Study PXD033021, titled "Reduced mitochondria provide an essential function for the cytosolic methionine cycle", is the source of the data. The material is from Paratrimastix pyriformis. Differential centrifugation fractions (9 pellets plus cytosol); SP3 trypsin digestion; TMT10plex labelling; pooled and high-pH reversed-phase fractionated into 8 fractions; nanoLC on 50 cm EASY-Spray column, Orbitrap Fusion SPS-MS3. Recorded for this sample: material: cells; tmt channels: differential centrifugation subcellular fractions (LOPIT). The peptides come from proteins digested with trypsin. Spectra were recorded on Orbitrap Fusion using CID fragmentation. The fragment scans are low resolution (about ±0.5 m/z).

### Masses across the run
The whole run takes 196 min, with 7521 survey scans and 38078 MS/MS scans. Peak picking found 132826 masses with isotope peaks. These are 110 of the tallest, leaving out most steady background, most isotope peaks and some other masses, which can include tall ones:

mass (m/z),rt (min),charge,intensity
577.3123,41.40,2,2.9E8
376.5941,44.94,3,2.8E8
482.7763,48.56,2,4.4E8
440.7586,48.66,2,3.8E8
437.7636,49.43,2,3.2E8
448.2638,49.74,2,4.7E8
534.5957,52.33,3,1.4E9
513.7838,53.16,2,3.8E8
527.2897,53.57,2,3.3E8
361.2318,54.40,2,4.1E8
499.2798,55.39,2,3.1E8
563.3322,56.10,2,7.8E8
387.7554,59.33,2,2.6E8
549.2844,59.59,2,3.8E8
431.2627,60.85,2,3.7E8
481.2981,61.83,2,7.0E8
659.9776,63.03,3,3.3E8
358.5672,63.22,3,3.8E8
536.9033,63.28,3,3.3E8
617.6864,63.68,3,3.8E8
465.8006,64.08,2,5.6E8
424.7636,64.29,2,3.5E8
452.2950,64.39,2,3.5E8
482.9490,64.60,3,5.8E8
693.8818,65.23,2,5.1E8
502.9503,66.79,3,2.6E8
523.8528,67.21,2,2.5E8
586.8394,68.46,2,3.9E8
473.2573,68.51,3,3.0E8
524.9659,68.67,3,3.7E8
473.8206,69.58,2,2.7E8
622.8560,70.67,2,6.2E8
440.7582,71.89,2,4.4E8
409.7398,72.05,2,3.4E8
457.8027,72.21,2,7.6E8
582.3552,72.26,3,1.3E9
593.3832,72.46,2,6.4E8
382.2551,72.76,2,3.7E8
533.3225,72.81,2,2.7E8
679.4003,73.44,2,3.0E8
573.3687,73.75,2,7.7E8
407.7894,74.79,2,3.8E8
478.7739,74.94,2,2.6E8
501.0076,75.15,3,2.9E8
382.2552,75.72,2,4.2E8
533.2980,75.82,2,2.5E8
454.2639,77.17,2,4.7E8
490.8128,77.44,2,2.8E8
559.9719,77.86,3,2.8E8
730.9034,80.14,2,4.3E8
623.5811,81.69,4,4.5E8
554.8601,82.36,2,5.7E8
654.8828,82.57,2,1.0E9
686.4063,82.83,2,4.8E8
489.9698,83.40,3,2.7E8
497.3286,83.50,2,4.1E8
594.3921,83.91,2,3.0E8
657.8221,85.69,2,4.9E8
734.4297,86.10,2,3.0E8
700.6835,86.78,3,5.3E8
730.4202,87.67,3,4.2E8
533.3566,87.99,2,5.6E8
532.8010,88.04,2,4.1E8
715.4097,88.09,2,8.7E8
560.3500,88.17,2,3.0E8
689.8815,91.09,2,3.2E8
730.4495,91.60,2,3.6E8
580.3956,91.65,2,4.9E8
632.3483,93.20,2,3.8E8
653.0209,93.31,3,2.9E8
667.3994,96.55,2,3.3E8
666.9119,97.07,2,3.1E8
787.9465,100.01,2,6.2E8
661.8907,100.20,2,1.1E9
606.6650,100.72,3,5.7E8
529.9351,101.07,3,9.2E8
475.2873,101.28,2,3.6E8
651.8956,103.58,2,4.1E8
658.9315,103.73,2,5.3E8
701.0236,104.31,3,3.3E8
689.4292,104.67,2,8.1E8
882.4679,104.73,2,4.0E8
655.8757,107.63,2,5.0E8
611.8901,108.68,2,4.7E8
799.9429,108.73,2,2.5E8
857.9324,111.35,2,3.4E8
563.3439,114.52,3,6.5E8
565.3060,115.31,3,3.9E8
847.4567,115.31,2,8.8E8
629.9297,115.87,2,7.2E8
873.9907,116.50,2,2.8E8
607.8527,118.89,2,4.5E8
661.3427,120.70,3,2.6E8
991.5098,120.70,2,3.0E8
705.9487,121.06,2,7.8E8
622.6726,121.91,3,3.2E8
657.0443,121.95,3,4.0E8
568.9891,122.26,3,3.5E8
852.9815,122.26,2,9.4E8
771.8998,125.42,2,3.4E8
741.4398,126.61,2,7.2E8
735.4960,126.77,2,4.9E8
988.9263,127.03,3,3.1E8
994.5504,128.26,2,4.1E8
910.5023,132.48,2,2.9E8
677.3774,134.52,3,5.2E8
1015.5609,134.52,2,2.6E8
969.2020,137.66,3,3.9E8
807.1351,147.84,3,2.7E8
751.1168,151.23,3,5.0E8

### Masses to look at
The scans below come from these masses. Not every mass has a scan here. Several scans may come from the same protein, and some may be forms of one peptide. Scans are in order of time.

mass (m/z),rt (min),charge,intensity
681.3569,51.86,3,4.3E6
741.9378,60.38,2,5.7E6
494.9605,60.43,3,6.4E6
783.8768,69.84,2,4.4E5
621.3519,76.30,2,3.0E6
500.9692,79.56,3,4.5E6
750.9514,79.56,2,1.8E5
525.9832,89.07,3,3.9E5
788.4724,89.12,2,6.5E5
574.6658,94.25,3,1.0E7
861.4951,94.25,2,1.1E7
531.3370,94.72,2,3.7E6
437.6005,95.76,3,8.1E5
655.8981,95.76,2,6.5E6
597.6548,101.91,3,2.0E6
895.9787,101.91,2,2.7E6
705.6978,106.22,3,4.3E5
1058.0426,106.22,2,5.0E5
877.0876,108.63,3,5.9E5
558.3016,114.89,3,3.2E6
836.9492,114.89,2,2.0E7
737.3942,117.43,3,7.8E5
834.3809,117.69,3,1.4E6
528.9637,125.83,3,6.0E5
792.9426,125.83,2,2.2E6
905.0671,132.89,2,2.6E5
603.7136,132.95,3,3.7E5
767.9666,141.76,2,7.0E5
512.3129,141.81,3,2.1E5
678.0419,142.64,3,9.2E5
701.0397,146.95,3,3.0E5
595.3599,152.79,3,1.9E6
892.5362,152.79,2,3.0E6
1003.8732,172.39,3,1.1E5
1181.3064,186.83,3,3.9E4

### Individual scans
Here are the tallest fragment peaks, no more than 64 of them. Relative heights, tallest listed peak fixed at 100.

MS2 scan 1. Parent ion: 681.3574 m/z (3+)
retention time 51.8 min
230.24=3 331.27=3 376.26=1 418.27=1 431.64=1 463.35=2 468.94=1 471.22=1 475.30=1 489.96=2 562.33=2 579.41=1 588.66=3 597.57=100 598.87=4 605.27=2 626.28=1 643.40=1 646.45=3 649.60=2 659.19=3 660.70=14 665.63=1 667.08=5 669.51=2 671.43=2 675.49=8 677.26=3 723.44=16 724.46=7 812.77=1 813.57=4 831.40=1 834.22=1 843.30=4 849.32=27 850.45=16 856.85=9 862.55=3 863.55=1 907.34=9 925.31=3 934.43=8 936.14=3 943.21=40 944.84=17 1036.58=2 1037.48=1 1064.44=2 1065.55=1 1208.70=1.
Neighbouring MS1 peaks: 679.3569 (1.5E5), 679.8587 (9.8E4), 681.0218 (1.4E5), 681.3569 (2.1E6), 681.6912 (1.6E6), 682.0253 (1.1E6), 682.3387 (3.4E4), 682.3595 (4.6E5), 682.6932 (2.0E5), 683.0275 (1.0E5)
Fragment assignments:
331.27 b_1
463.35 y_2
597.57 y_8++
659.19 b_5-H2O
660.70 b_11++
675.49 parent-H2O+++
677.26 b_5
723.44 y_4
724.46 y_4 isotope
849.32 b_7
850.45 b_7 isotope
856.85 y_14++
862.55 y_5-NH3
863.55 y_5-NH3 isotope
936.14 b_8
1064.44 b_9
1065.55 b_9 isotope
Likeliest peptide: [TMT6plex]-TSGSDGDSQVRPYSK[TMT6plex], secure

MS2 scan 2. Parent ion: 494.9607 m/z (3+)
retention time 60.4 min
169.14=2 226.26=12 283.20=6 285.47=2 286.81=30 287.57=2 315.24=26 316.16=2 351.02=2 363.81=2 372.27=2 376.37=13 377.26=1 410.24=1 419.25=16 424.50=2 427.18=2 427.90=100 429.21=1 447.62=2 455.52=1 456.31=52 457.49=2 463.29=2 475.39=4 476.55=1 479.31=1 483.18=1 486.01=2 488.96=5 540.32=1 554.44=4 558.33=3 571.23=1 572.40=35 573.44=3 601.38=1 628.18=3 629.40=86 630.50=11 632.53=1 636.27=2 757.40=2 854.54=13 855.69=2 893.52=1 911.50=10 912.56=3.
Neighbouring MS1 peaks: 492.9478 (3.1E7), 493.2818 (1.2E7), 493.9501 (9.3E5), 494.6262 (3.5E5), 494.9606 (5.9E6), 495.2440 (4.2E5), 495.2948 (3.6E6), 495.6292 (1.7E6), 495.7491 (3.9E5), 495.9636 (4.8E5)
Fragment assignments:
286.81 y_3++
315.24 b_5++ or y_4++
363.81 b_6++
376.37 y_1
377.26 y_1 isotope
427.90 y_6++ or b_7++
456.31 b_8++
475.39 y_2
476.55 y_2 isotope
488.96 parent-H2O+++
558.33 b_4
572.40 y_3
573.44 y_3 isotope
629.40 y_4 or b_5
854.54 y_6 or b_7
911.50 b_8
912.56 b_8 isotope
Likeliest peptide: [TMT6plex]-AEAGAPQGPVK[TMT6plex], secure

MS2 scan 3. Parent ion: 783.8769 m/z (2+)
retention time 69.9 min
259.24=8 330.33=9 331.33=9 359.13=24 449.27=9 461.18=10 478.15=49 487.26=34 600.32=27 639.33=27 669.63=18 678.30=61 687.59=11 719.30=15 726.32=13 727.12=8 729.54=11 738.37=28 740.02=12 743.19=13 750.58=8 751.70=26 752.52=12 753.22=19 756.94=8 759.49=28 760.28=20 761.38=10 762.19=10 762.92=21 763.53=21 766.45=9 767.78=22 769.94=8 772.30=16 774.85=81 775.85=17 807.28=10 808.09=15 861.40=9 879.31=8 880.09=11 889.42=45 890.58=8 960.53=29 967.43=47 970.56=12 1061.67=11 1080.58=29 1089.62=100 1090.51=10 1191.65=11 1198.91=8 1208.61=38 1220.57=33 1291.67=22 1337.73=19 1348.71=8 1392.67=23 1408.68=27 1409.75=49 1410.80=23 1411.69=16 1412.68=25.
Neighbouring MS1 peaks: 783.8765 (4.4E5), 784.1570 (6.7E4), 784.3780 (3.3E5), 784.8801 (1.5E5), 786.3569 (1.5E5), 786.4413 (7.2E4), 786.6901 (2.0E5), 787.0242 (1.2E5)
Fragment assignments:
259.24 y_2-NH3
331.33 a_1
359.13 b_1
478.15 y_4
487.26 b_2
600.32 b_3
678.30 y_6
774.85 parent-H2O++
807.28 y_7
889.42 b_5
890.58 b_5 isotope
960.53 b_6
967.43 y_8
1080.58 y_9
1089.62 b_7
1090.51 b_7 isotope
1208.61 y_10
1220.57 b_8
1291.67 b_9
1392.67 b_10
Likeliest peptide: [TMT6plex]-EQLC[Carbamidomethyl]EAEMATR, secure

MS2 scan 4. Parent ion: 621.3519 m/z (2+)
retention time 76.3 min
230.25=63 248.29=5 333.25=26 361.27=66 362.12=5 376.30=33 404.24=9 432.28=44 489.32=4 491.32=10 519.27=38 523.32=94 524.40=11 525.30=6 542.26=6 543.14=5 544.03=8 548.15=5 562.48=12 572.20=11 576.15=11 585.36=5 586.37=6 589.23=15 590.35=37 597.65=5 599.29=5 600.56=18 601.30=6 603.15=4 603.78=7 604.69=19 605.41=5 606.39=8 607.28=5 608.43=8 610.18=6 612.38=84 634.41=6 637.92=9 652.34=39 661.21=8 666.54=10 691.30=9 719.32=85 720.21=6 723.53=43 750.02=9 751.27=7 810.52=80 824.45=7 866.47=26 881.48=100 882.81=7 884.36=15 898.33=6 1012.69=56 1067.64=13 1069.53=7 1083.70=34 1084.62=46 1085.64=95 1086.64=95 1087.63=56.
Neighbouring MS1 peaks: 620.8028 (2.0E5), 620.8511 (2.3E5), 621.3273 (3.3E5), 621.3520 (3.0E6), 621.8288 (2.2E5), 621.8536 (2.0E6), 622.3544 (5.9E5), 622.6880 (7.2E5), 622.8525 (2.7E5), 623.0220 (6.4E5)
Fragment assignments:
333.25 a_1
361.27 b_1
362.12 b_1 isotope
376.30 y_1
404.24 a_2
432.28 b_2
491.32 a_3
519.27 b_3
523.32 y_2
524.40 y_2 isotope
590.35 b_4
612.38 parent-H2O++
634.41 y_3-H2O
652.34 y_3
719.32 b_5
720.21 b_5 isotope
723.53 y_4
810.52 y_5
866.47 b_6
881.48 y_6
Likeliest peptide: [TMT6plex]-MASAEFK[TMT6plex], secure

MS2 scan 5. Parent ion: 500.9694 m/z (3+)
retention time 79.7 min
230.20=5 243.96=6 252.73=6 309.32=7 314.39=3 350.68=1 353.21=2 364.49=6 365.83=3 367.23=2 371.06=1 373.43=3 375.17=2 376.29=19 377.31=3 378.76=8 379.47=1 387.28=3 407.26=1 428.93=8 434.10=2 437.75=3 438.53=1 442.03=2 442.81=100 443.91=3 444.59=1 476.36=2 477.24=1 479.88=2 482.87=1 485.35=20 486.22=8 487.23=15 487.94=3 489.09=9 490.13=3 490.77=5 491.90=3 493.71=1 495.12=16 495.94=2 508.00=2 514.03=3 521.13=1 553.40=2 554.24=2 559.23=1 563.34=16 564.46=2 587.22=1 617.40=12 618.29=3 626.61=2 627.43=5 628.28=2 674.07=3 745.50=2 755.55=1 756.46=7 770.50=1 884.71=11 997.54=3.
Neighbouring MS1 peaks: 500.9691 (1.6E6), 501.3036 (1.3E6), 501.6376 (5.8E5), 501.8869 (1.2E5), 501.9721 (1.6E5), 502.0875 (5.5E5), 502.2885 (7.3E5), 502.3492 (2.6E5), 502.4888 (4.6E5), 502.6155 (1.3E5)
Fragment assignments:
252.73 y_2++
309.32 y_3++
314.39 b_3++
373.43 y_4++
376.29 y_1
377.31 y_1 isotope
378.76 b_4++
428.93 y_5-H2O++
437.75 y_5++
442.81 b_5++
485.35 y_6-H2O++
495.12 parent-H2O+++
563.34 b_7++
617.40 y_3
618.29 y_3 isotope
627.43 b_3
628.28 b_3 isotope
745.50 y_4
756.46 b_4
997.54 b_6
Likeliest peptide: [TMT6plex]-HFLEQIQK[TMT6plex], secure

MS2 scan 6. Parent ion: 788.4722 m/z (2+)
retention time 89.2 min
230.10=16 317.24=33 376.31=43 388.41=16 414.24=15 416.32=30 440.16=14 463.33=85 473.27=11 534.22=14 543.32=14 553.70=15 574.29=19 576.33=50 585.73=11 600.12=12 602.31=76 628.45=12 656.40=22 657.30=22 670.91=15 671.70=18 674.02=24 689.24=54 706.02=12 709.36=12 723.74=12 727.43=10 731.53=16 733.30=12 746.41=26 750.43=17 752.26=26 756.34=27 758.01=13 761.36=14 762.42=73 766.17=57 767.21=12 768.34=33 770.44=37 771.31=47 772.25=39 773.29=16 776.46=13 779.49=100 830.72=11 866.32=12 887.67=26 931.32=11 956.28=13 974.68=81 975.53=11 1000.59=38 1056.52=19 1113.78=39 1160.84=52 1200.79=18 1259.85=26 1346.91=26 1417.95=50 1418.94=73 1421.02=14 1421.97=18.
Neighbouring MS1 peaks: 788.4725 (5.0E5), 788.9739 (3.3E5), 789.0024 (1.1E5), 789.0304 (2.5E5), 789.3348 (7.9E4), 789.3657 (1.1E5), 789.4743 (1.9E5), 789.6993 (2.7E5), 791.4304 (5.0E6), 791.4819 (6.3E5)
Fragment assignments:
317.24 b_1
376.31 y_1
388.41 a_2
416.32 b_2
463.33 y_2
473.27 b_3
574.29 a_4
576.33 y_3
602.31 b_4
689.24 b_5 or y_4
779.49 parent-H2O++
887.67 y_6
974.68 y_7
975.53 y_7 isotope
1000.59 b_8
1113.78 b_9
1160.84 y_9
1200.79 b_10
1259.85 y_10
Likeliest peptide: [TMT6plex]-SVGESTPLISK[TMT6plex], secure

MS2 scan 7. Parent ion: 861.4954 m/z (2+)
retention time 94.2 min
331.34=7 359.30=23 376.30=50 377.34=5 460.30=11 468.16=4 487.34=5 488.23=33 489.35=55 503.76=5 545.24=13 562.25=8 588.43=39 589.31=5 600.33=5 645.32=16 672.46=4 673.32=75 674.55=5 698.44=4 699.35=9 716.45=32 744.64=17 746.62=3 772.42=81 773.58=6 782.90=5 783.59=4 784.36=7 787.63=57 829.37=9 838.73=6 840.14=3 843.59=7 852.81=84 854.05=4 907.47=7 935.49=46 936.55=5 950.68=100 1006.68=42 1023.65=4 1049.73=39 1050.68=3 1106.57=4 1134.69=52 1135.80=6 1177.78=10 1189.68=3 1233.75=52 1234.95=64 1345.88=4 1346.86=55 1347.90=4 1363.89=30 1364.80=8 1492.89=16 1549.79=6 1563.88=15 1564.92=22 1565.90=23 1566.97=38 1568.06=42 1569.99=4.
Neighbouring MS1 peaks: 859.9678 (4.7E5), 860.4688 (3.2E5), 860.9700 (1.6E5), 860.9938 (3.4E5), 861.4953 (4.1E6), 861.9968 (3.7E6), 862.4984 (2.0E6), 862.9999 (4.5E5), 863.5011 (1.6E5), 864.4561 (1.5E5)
Fragment assignments:
331.34 a_1
359.30 b_1
376.30 y_1
377.34 y_1 isotope
460.30 a_2
488.23 b_2
489.35 y_2
545.24 b_3
588.43 y_3
589.31 y_3 isotope
645.32 a_4
673.32 b_4
698.44 y_4-H2O
699.35 y_4-NH3
716.45 y_4
772.42 b_5
773.58 b_5 isotope
787.63 y_5
852.81 parent-H2O++
907.47 a_6
935.49 b_6
936.55 b_6 isotope
950.68 y_6
1006.68 b_7
1049.73 y_7
1050.68 y_7 isotope
1106.57 a_8
1134.69 b_8
1135.80 b_8 isotope
1177.78 y_8
1233.75 b_9
1234.95 y_9
1345.88 y_10-H2O
1346.86 b_10
1347.90 b_10 isotope
1363.89 y_10
1364.80 y_10 isotope
Likeliest peptide: [TMT6plex]-EEGQVYAQVLK[TMT6plex], secure

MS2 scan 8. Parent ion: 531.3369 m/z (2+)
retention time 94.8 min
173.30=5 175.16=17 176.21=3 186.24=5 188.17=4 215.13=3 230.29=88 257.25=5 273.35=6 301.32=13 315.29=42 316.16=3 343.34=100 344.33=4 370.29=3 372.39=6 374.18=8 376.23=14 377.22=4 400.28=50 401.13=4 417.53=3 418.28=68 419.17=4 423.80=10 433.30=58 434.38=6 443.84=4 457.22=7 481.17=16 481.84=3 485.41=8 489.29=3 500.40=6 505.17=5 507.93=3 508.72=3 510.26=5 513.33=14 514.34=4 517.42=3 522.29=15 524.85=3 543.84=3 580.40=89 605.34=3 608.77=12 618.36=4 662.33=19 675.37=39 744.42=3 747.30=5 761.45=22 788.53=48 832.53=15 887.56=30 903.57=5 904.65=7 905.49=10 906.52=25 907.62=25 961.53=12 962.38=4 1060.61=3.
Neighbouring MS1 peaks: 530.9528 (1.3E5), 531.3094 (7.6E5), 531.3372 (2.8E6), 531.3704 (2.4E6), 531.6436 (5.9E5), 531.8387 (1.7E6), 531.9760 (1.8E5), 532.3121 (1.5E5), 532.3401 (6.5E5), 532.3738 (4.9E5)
Fragment assignments:
175.16 y_1
257.25 y_2-NH3
273.35 a_1
301.32 b_1
370.29 y_3-NH3
400.28 b_2
401.13 b_2 isotope
457.22 b_3
510.26 b_4-H2O
522.29 parent-H2O++
605.34 y_5
662.33 y_6
675.37 b_5
744.42 y_7-NH3
761.45 y_7
788.53 b_6
887.56 b_7
Likeliest peptide: [TMT6plex]-AVGAFLVR, probable

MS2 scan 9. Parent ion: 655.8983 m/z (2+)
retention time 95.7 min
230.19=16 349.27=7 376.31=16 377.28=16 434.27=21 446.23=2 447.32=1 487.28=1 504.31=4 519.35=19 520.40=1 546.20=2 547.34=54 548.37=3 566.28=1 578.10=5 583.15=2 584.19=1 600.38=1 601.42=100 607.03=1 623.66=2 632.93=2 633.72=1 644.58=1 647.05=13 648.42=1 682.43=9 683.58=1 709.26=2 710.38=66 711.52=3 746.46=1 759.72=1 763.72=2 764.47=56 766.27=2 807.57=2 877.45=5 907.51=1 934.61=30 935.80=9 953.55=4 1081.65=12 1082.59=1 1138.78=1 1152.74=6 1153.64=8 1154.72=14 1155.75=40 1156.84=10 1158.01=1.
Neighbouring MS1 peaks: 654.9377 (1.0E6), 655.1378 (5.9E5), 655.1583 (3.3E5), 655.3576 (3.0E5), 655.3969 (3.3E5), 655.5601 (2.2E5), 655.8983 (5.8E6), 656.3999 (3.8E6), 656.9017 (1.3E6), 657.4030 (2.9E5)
Fragment assignments:
349.27 a_1
376.31 y_1
377.28 b_1
434.27 b_2
504.31 y_2
519.35 a_3
547.34 b_3
548.37 b_3 isotope
601.42 y_3
647.05 parent-H2O++
682.43 a_4
710.38 b_4
711.52 b_4 isotope
764.47 y_4
877.45 y_5
934.61 y_6
935.80 y_6 isotope
Likeliest peptide: [TMT6plex]-FGIYPQK[TMT6plex], secure

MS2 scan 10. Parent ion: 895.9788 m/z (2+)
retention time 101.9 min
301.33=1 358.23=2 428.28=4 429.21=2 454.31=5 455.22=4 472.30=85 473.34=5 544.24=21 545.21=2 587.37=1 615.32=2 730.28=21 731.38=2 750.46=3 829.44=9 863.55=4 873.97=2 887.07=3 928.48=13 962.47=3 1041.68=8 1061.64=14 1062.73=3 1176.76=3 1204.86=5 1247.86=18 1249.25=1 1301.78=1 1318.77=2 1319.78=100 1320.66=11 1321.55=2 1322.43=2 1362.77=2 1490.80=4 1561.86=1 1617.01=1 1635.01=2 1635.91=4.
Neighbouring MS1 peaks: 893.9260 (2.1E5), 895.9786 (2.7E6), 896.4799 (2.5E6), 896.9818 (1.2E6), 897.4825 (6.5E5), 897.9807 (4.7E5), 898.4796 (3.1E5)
Fragment assignments:
301.33 b_1
454.31 y_4-H2O
472.30 y_4
473.34 y_4 isotope
544.24 b_4
545.21 b_4 isotope
730.28 b_6
731.38 b_6 isotope
750.46 y_6
829.44 b_7
863.55 y_7
887.07 parent-H2O++
928.48 b_8
962.47 y_8
1041.68 b_9
1061.64 y_9
1062.73 y_9 isotope
1204.86 b_10
1247.86 y_11
1301.78 b_11-H2O
1319.78 b_11
1320.66 b_11 isotope
1362.77 y_12
1490.80 y_14
Likeliest peptide: [TMT6plex]-AGADADVVIYDPTVR, secure

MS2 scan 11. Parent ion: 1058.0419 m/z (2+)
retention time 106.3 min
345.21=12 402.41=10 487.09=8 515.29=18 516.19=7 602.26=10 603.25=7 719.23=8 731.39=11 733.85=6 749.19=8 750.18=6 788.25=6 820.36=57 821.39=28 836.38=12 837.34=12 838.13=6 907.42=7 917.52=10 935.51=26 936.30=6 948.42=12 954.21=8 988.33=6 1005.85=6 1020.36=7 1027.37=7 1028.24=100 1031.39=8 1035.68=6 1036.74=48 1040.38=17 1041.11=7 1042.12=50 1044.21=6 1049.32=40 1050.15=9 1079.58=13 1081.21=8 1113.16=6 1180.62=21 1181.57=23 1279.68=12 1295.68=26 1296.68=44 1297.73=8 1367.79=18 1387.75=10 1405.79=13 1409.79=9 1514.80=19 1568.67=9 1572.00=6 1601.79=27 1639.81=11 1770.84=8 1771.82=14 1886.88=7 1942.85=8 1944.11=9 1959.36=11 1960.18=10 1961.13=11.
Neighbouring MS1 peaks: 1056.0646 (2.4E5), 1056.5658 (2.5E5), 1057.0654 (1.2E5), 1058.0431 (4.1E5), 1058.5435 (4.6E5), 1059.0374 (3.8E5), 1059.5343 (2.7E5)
Fragment assignments:
345.21 b_1
515.29 b_3
516.19 b_3 isotope
602.26 b_4
731.39 b_5-H2O
820.36 y_8
821.39 y_8 isotope
836.38 b_6
907.42 a_7
917.52 b_7-H2O or y_9-H2O
935.51 y_9 or b_7
1036.74 b_8
1049.32 parent-H2O++
1079.58 y_11
1180.62 y_12 or b_10
1279.68 y_13
1295.68 b_11
1770.84 y_18
Likeliest peptide: [TMT6plex]-DGISFSVTGSDTSGTVTVR, secure

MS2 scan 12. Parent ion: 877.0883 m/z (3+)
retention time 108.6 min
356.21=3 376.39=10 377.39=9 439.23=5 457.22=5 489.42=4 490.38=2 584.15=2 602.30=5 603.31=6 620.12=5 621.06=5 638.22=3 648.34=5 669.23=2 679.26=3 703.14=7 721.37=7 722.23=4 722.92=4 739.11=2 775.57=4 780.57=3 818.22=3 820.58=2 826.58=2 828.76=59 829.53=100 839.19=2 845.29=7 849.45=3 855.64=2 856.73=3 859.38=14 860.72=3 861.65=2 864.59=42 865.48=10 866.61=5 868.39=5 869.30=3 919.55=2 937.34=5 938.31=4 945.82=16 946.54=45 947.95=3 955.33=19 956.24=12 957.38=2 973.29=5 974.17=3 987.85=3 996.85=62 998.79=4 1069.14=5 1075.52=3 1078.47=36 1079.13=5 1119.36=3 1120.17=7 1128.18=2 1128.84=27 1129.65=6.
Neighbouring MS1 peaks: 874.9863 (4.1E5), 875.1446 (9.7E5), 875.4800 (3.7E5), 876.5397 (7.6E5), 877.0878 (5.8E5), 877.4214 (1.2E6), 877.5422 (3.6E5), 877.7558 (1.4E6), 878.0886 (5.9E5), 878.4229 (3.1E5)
Fragment assignments:
376.39 y_1
457.22 b_6-H2O
638.22 b_7
780.57 y_11++
828.76 y_12++
864.59 y_13++
945.82 y_14++
955.33 b_10-H2O
956.24 b_10-H2O isotope
973.29 b_10
974.17 b_10 isotope
996.85 y_15++
1078.47 y_16++
1128.84 y_17++
Likeliest peptide: TGSGATYTYAPPELLEC[Carbamidomethyl]MSHSK[TMT6plex], probable

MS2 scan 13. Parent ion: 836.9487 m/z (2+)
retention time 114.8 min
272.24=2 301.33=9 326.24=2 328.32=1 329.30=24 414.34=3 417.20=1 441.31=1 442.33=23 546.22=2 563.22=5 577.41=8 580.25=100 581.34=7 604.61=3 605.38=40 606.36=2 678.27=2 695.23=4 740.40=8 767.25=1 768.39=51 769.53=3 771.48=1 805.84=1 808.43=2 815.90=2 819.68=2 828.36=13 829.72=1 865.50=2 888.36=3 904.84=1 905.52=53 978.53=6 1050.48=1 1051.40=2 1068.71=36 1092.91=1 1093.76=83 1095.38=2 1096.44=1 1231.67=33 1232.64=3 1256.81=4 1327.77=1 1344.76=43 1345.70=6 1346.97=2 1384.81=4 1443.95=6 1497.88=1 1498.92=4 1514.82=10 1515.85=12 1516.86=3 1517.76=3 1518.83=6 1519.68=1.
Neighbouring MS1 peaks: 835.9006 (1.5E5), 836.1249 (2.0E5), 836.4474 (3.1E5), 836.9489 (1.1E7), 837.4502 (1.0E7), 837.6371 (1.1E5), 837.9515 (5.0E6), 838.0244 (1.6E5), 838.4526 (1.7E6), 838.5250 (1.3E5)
Fragment assignments:
301.33 a_1
329.30 b_1
414.34 a_2
442.33 b_2
563.22 y_4-NH3
577.41 a_3
580.25 y_4
581.34 y_4 isotope
605.38 b_3
606.36 b_3 isotope
695.23 y_5
740.40 a_4
768.39 b_4
769.53 b_4 isotope
808.43 y_6
828.36 parent-H2O++
888.36 y_7-NH3
905.52 y_7
978.53 b_6
1068.71 y_8
1093.76 b_7
1231.67 y_9
1232.64 y_9 isotope
1256.81 b_8
1344.76 y_10
1345.70 y_10 isotope
1384.81 b_9
1498.92 b_10
Likeliest peptide: [TMT6plex]-VLYYPLDYQNR, secure

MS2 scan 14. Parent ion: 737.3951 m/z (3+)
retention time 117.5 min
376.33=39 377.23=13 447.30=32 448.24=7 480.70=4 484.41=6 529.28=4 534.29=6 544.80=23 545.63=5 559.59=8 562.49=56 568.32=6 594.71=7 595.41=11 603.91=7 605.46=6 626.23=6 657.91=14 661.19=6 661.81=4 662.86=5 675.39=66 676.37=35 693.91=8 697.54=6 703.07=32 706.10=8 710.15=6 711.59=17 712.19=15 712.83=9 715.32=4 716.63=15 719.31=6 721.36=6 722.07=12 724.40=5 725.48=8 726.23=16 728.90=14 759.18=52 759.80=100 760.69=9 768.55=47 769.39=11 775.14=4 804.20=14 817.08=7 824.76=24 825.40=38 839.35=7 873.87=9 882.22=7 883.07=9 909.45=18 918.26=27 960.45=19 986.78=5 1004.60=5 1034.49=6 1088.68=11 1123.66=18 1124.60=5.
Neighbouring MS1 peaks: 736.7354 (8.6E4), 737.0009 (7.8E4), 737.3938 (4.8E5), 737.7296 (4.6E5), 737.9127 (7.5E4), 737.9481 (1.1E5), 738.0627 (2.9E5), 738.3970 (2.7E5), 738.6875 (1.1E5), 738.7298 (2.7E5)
Fragment assignments:
376.33 y_1
447.30 y_2
448.24 y_2 isotope
562.49 y_3
568.32 b_8++
603.91 b_9++
675.39 y_4
676.37 y_4 isotope
703.07 b_11-H2O++
712.19 b_11++
768.55 b_12++
825.40 b_13++
918.26 b_15++
1004.60 y_7
1034.49 b_7
Likeliest peptide: [TMT6plex]-M[Oxidation]EANITETADTIIDAK[TMT6plex], secure

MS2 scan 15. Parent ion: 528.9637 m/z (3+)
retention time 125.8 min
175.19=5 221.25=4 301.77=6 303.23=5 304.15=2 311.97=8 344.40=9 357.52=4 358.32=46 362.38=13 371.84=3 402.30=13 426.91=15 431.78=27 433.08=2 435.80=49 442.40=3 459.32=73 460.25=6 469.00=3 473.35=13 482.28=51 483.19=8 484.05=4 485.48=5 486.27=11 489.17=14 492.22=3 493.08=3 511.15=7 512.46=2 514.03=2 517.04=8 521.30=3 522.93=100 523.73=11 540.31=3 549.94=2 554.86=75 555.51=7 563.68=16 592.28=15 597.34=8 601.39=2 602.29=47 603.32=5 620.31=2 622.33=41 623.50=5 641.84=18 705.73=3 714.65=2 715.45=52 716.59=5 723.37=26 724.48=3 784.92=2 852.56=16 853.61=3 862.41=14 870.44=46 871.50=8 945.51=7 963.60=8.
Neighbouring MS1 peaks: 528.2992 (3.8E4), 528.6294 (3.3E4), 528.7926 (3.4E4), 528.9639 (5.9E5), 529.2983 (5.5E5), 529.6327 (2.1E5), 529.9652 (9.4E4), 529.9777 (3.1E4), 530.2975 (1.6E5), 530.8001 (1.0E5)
Fragment assignments:
175.19 y_1
303.23 y_2
311.97 y_5++
358.32 b_4++
362.38 y_6++
402.30 y_3
426.91 y_7-H2O++
431.78 b_5++
435.80 y_7++
459.32 y_4
460.25 y_4 isotope
473.35 b_6-H2O++
482.28 b_6++
489.17 b_2
492.22 y_8++
522.93 parent-H2O+++
554.86 b_7-H2O++
563.68 b_7++
592.28 b_8++
602.29 b_3
603.32 b_3 isotope
622.33 y_5
623.50 y_5 isotope
641.84 b_9++
715.45 b_4
716.59 b_4 isotope
723.37 y_6
724.48 y_6 isotope
862.41 b_5
870.44 y_7
871.50 y_7 isotope
945.51 b_6-H2O
963.60 b_6
Likeliest peptide: [TMT6plex]-MQLIFTYGVQR, secure

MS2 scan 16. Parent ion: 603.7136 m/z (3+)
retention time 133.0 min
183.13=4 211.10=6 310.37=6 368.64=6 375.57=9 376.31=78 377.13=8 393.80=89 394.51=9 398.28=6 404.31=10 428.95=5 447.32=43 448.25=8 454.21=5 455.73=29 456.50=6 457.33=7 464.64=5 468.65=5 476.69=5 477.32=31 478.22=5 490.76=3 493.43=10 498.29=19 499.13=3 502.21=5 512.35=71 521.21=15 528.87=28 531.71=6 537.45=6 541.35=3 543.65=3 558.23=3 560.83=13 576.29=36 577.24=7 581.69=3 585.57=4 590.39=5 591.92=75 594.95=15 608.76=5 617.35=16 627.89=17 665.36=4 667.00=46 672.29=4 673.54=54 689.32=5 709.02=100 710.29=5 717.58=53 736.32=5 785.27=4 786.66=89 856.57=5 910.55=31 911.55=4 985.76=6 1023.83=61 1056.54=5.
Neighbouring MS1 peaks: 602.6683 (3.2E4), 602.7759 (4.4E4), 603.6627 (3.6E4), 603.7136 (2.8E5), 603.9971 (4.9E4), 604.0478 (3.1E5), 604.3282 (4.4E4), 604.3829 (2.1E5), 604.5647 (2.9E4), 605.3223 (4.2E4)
Fragment assignments:
376.31 y_1
377.13 y_1 isotope
393.80 y_5++
398.28 b_6++
455.73 b_7++
457.33 b_3
477.32 y_2
478.22 y_2 isotope
512.35 b_8++
560.83 b_9++
576.29 y_3
577.24 y_3 isotope
617.35 b_10++
667.00 b_11++
717.58 b_12++
786.66 y_5
910.55 b_7
911.55 b_7 isotope
1023.83 b_8
Likeliest peptide: [TMT6plex]-GGLPLQDIPIVTK[TMT6plex], secure

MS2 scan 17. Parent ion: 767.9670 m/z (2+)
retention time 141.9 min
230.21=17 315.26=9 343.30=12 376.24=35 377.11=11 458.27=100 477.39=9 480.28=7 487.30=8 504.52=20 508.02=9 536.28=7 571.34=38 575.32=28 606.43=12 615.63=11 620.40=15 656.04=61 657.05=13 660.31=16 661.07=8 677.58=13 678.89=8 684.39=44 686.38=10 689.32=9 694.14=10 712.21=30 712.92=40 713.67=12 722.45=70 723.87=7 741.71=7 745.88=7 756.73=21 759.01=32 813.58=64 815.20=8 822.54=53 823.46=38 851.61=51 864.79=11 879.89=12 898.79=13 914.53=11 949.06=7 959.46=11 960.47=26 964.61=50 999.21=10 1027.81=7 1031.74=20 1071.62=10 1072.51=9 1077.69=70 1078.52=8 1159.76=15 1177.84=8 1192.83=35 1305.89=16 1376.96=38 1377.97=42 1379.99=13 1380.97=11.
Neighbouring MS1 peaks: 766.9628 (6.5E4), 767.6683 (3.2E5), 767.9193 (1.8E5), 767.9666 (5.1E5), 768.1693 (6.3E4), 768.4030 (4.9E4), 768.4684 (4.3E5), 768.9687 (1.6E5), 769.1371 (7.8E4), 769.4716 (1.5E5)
Fragment assignments:
315.26 a_1
343.30 b_1
376.24 y_1
377.11 y_1 isotope
458.27 b_2
487.30 y_2-NH3
504.52 y_2
571.34 b_3
575.32 y_3
684.39 b_4
722.45 y_4
759.01 parent-H2O++
813.58 b_5
851.61 y_5
960.47 b_6
964.61 y_6
1031.74 b_7
1077.69 y_7
1078.52 y_7 isotope
1159.76 b_8
1192.83 y_8
Likeliest peptide: [TMT6plex]-LDLLEFAQK[TMT6plex], secure

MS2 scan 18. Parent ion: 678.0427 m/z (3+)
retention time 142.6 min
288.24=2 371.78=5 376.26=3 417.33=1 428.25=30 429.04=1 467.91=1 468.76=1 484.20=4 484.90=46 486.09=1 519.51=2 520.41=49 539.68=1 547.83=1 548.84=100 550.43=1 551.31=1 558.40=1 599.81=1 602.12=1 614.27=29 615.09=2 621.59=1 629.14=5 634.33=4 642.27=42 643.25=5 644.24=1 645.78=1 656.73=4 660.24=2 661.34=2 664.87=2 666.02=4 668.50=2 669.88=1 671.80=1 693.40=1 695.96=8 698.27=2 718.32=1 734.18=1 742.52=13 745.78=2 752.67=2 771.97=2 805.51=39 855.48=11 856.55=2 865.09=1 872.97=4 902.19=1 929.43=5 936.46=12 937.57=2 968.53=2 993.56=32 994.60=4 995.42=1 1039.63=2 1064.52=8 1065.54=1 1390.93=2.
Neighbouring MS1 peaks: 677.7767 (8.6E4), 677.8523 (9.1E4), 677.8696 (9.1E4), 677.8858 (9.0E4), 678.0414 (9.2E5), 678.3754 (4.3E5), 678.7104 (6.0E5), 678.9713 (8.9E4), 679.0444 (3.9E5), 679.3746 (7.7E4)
Fragment assignments:
371.78 b_6++
428.25 b_7++
484.90 b_8++
520.41 b_9++
548.84 b_10++
614.27 b_11++
629.14 b_5
642.27 y_5
643.25 y_5 isotope
695.96 b_12++
742.52 b_6
805.51 y_6
855.48 b_7
856.55 b_7 isotope
872.97 b_15++
929.43 b_16++
936.46 y_7
937.57 y_7 isotope
993.56 y_8
994.60 y_8 isotope
1064.52 y_9
1065.54 y_9 isotope
1390.93 b_12
Likeliest peptide: [TMT6plex]-GAEAALLLAGMYPQEIR, secure

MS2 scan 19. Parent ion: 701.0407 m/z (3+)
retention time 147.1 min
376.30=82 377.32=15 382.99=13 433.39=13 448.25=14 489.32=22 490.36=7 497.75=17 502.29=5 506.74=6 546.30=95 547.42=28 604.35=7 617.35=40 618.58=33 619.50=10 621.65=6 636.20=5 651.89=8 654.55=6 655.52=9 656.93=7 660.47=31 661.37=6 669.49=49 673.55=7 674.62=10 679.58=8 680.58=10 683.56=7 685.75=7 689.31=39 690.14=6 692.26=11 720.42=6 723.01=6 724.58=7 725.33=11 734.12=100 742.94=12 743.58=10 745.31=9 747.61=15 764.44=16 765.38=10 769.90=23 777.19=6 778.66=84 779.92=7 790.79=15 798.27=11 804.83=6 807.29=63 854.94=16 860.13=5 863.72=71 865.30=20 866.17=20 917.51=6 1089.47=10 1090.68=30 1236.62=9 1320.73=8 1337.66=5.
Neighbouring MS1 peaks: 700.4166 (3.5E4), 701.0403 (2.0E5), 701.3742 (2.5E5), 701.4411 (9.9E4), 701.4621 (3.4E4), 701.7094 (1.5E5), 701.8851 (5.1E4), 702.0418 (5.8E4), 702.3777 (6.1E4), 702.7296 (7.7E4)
Fragment assignments:
376.30 y_1
377.32 y_1 isotope
382.99 y_5++
433.39 y_6++
489.32 y_2
490.36 y_2 isotope
497.75 y_7-H2O++
506.74 y_7++
546.30 y_3
547.42 y_3 isotope
604.35 a_3
617.35 y_4
660.47 b_10-H2O++
669.49 b_10++
734.12 b_11-H2O++
742.94 b_11++
745.31 b_4
764.44 y_5
765.38 y_5 isotope
778.66 b_12++
807.29 b_13++
863.72 b_14++
917.51 b_6
1089.47 b_8
1236.62 b_9
1337.66 b_10
Likeliest peptide: [TMT6plex]-ELC[Carbamidomethyl]LDGN[Deamidated]GFTFAGLK[TMT6plex], secure

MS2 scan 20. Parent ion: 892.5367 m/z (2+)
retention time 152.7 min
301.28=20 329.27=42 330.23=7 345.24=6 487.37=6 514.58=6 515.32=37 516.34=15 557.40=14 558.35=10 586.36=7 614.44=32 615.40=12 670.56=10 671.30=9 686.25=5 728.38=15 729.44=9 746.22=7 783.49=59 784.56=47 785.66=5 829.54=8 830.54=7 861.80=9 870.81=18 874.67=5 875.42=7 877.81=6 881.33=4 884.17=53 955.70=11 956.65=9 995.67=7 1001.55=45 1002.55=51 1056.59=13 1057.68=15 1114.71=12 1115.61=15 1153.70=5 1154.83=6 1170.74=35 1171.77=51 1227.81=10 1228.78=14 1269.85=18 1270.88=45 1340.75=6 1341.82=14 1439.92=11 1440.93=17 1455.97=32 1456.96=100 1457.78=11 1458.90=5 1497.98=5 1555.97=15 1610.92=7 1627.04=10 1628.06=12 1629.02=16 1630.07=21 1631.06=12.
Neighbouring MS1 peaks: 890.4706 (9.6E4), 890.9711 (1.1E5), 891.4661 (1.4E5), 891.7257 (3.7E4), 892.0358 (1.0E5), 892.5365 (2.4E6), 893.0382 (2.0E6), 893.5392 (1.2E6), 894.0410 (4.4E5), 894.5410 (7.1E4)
Fragment assignments:
301.28 a_1
329.27 b_1
345.24 y_3
487.37 a_2
515.32 b_2
516.34 b_2 isotope
557.40 y_5
614.44 b_3
615.40 b_3 isotope
670.56 y_6
728.38 b_4
783.49 y_7
829.54 b_5
955.70 y_9
1001.55 b_7
1056.59 y_10
1114.71 b_8
1153.70 y_11-NH3
1170.74 y_11
1227.81 b_9
1269.85 y_12
1340.75 b_10
1439.92 b_11
1455.97 y_13
Likeliest peptide: [TMT6plex]-VWVNTGDIILVGLR, secure

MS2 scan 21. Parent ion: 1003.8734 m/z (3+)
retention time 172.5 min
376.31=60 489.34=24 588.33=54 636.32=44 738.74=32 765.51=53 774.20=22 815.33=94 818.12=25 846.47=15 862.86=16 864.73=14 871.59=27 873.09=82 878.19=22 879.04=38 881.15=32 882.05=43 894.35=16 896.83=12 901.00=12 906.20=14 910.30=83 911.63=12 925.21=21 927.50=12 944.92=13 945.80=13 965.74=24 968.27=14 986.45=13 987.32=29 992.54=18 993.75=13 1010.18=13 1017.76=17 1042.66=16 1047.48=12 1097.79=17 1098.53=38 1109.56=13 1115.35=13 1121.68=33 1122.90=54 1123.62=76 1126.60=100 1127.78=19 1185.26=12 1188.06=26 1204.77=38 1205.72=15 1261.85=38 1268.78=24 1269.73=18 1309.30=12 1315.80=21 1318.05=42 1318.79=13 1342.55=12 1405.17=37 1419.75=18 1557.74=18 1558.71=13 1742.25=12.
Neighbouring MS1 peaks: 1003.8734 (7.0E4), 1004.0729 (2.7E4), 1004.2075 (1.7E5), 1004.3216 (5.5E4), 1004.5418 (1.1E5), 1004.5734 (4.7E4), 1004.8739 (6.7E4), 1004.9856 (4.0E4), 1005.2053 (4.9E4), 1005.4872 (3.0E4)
Fragment assignments:
376.31 y_1
489.34 y_2 or b_3
588.33 b_4
636.32 y_3
765.51 y_4
815.33 b_13++
871.59 b_14++
927.50 b_7
944.92 b_15++
992.54 y_6
1097.79 y_16-H2O++
1121.68 y_7
1122.90 b_18++
1188.06 b_19++
1268.78 y_8
1269.73 y_8 isotope
1315.80 b_10
1318.05 b_21++
1557.74 b_12
1558.71 b_12 isotope
Likeliest peptide: [TMT6plex]-TGTVPLEEQMNQALFENLEFLK[TMT6plex], secure

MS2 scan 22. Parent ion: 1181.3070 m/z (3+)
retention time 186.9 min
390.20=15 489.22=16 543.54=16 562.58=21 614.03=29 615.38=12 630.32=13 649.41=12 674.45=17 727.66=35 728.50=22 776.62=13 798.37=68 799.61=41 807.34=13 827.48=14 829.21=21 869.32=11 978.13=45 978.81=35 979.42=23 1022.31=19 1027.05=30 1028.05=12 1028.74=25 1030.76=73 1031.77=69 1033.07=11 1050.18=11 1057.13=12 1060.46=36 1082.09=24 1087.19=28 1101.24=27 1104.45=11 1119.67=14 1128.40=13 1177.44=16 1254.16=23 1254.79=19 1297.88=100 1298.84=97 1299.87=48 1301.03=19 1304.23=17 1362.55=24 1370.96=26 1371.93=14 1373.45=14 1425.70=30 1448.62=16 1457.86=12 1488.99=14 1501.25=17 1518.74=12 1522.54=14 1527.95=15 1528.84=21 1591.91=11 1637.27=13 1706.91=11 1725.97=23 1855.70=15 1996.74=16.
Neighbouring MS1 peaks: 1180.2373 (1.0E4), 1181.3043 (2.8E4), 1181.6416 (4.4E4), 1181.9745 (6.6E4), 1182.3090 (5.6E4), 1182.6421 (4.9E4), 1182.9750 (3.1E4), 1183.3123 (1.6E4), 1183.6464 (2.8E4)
Fragment assignments:
489.22 y_2
543.54 b_3
562.58 b_9++
649.41 y_10++
674.45 y_4
727.66 b_5
728.50 b_5 isotope
798.37 b_6
1030.76 y_7
1050.18 b_17-H2O++
1297.88 y_10
1298.84 y_10 isotope
1425.70 y_11
1725.97 b_14
Likeliest peptide: [TMT6plex]-TLVALAPMPWDMVAEVYQPVAPQMNALK[TMT6plex], probable

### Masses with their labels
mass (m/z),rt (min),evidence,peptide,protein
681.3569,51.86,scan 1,[TMT6plex]-TSGSDGDSQVRPYSK[TMT6plex],Choline transporter-like protein (A0ABQ8U7T5)
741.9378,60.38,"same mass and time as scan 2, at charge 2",[TMT6plex]-AEAGAPQGPVK[TMT6plex],Choline transporter-like protein (A0ABQ8U7T5)
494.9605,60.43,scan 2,[TMT6plex]-AEAGAPQGPVK[TMT6plex],Choline transporter-like protein (A0ABQ8U7T5)
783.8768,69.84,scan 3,[TMT6plex]-EQLC[Carbamidomethyl]EAEMATR,Tetratricopeptide repeat protein 29 (A0ABQ8UUD7)
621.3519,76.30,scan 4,[TMT6plex]-MASAEFK[TMT6plex],DNA sliding clamp PCNA (A0ABQ8UAP4)
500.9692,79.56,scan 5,[TMT6plex]-HFLEQIQK[TMT6plex],Ribosomal RNA-processing protein 43 (A0ABQ8UUM0)
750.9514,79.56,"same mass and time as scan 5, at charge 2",[TMT6plex]-HFLEQIQK[TMT6plex],Ribosomal RNA-processing protein 43 (A0ABQ8UUM0)
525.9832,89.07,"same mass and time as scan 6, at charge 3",[TMT6plex]-SVGESTPLISK[TMT6plex],Hect e3 ubiquitin (A0ABQ8UT78)
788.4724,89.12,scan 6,[TMT6plex]-SVGESTPLISK[TMT6plex],Hect e3 ubiquitin (A0ABQ8UT78)
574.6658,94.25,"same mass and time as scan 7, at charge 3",[TMT6plex]-EEGQVYAQVLK[TMT6plex],Eukaryotic translation initiation factor 4C (A0ABQ8UYP3)
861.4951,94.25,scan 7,[TMT6plex]-EEGQVYAQVLK[TMT6plex],Eukaryotic translation initiation factor 4C (A0ABQ8UYP3)
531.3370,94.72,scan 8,[TMT6plex]-AVGAFLVR,Ribosomal RNA-processing protein 43 (A0ABQ8UUM0)
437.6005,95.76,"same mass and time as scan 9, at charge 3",[TMT6plex]-FGIYPQK[TMT6plex],dihydropyrimidinase (A0ABQ8UDF3)
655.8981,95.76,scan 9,[TMT6plex]-FGIYPQK[TMT6plex],dihydropyrimidinase (A0ABQ8UDF3)
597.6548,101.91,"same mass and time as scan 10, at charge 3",[TMT6plex]-AGADADVVIYDPTVR,dihydropyrimidinase (A0ABQ8UDF3)
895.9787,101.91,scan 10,[TMT6plex]-AGADADVVIYDPTVR,dihydropyrimidinase (A0ABQ8UDF3)
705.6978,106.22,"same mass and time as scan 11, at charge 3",[TMT6plex]-DGISFSVTGSDTSGTVTVR,DNA sliding clamp PCNA (A0ABQ8UAP4)
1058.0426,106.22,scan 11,[TMT6plex]-DGISFSVTGSDTSGTVTVR,DNA sliding clamp PCNA (A0ABQ8UAP4)
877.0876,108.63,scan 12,TGSGATYTYAPPELLEC[Carbamidomethyl]MSHSK[TMT6plex],Choline transporter-like protein (A0ABQ8U7T5)
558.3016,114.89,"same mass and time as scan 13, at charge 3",[TMT6plex]-VLYYPLDYQNR,Choline transporter-like protein (A0ABQ8U7T5)
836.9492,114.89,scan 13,[TMT6plex]-VLYYPLDYQNR,Choline transporter-like protein (A0ABQ8U7T5)
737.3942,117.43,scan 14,[TMT6plex]-M[Oxidation]EANITETADTIIDAK[TMT6plex],dihydropyrimidinase (A0ABQ8UDF3)
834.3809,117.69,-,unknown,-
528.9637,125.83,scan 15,[TMT6plex]-MQLIFTYGVQR,dihydropyrimidinase (A0ABQ8UDF3)
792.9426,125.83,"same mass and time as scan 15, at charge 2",[TMT6plex]-MQLIFTYGVQR,dihydropyrimidinase (A0ABQ8UDF3)
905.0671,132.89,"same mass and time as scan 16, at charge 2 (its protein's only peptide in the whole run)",[TMT6plex]-GGLPLQDIPIVTK[TMT6plex],Uncharacterized protein (A0ABQ8UAY8) (rests on one peptide)
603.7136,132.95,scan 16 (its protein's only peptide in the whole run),[TMT6plex]-GGLPLQDIPIVTK[TMT6plex],Uncharacterized protein (A0ABQ8UAY8) (rests on one peptide)
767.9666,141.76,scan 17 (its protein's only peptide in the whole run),[TMT6plex]-LDLLEFAQK[TMT6plex],Phospholipid-transporting ATPase (A0ABQ8UPZ3) (rests on one peptide)
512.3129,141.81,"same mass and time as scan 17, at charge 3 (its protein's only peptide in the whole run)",[TMT6plex]-LDLLEFAQK[TMT6plex],Phospholipid-transporting ATPase (A0ABQ8UPZ3) (rests on one peptide)
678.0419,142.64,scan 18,[TMT6plex]-GAEAALLLAGMYPQEIR,Tetratricopeptide repeat protein 29 (A0ABQ8UUD7)
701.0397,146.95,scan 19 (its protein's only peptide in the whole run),[TMT6plex]-ELC[Carbamidomethyl]LDGN[Deamidated]GFTFAGLK[TMT6plex],Leucine-rich repeat-containing protein 16 (A0ABQ8UJY2) (rests on one peptide)
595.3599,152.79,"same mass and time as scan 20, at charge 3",[TMT6plex]-VWVNTGDIILVGLR,Eukaryotic translation initiation factor 4C (A0ABQ8UYP3)
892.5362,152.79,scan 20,[TMT6plex]-VWVNTGDIILVGLR,Eukaryotic translation initiation factor 4C (A0ABQ8UYP3)
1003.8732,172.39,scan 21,[TMT6plex]-TGTVPLEEQMNQALFENLEFLK[TMT6plex],Tetratricopeptide repeat protein 29 (A0ABQ8UUD7)
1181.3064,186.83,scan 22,[TMT6plex]-TLVALAPMPWDMVAEVYQPVAPQMNALK[TMT6plex],Hect e3 ubiquitin (A0ABQ8UT78)

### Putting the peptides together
- Scans 1, 2, 12 and 13: 4 peptides of Choline transporter-like protein (PAPYR_9666, A0ABQ8U7T5). These scans cover residues 83-93, 617-638 and 647-672 of its 676 residues.
- Scans 3, 18 and 21: 3 peptides of Tetratricopeptide repeat protein 29 (PAPYR_2413, A0ABQ8UUD7). These scans cover residues 79-111 and 1233-1249 of its 1442 residues.
- Scans 4 and 11: 2 peptides of DNA sliding clamp PCNA (PAPYR_8412, A0ABQ8UAP4). These scans cover residues 137-143 and 163-181 of its 276 residues.
- Scans 5 and 8: 2 peptides of Ribosomal RNA-processing protein 43 (PAPYR_3458, A0ABQ8UUM0). These scans cover residues 35-42 and 129-136 of its 351 residues.
- Scans 6 and 22: 2 peptides of Hect e3 ubiquitin (PAPYR_3196, A0ABQ8UT78). These scans cover residues 25-35 and 527-554 of its 632 residues.
- Scans 7 and 20: 2 peptides of Eukaryotic translation initiation factor 4C (PAPYR_1565, A0ABQ8UYP3). These scans cover residues 784-794 and 823-836 of its 900 residues.
- Scans 9, 10, 14 and 15: 4 peptides of dihydropyrimidinase (PAPYR_8362, A0ABQ8UDF3). These scans cover residues 32-47, 479-489, 509-515 and 520-534 of its 593 residues.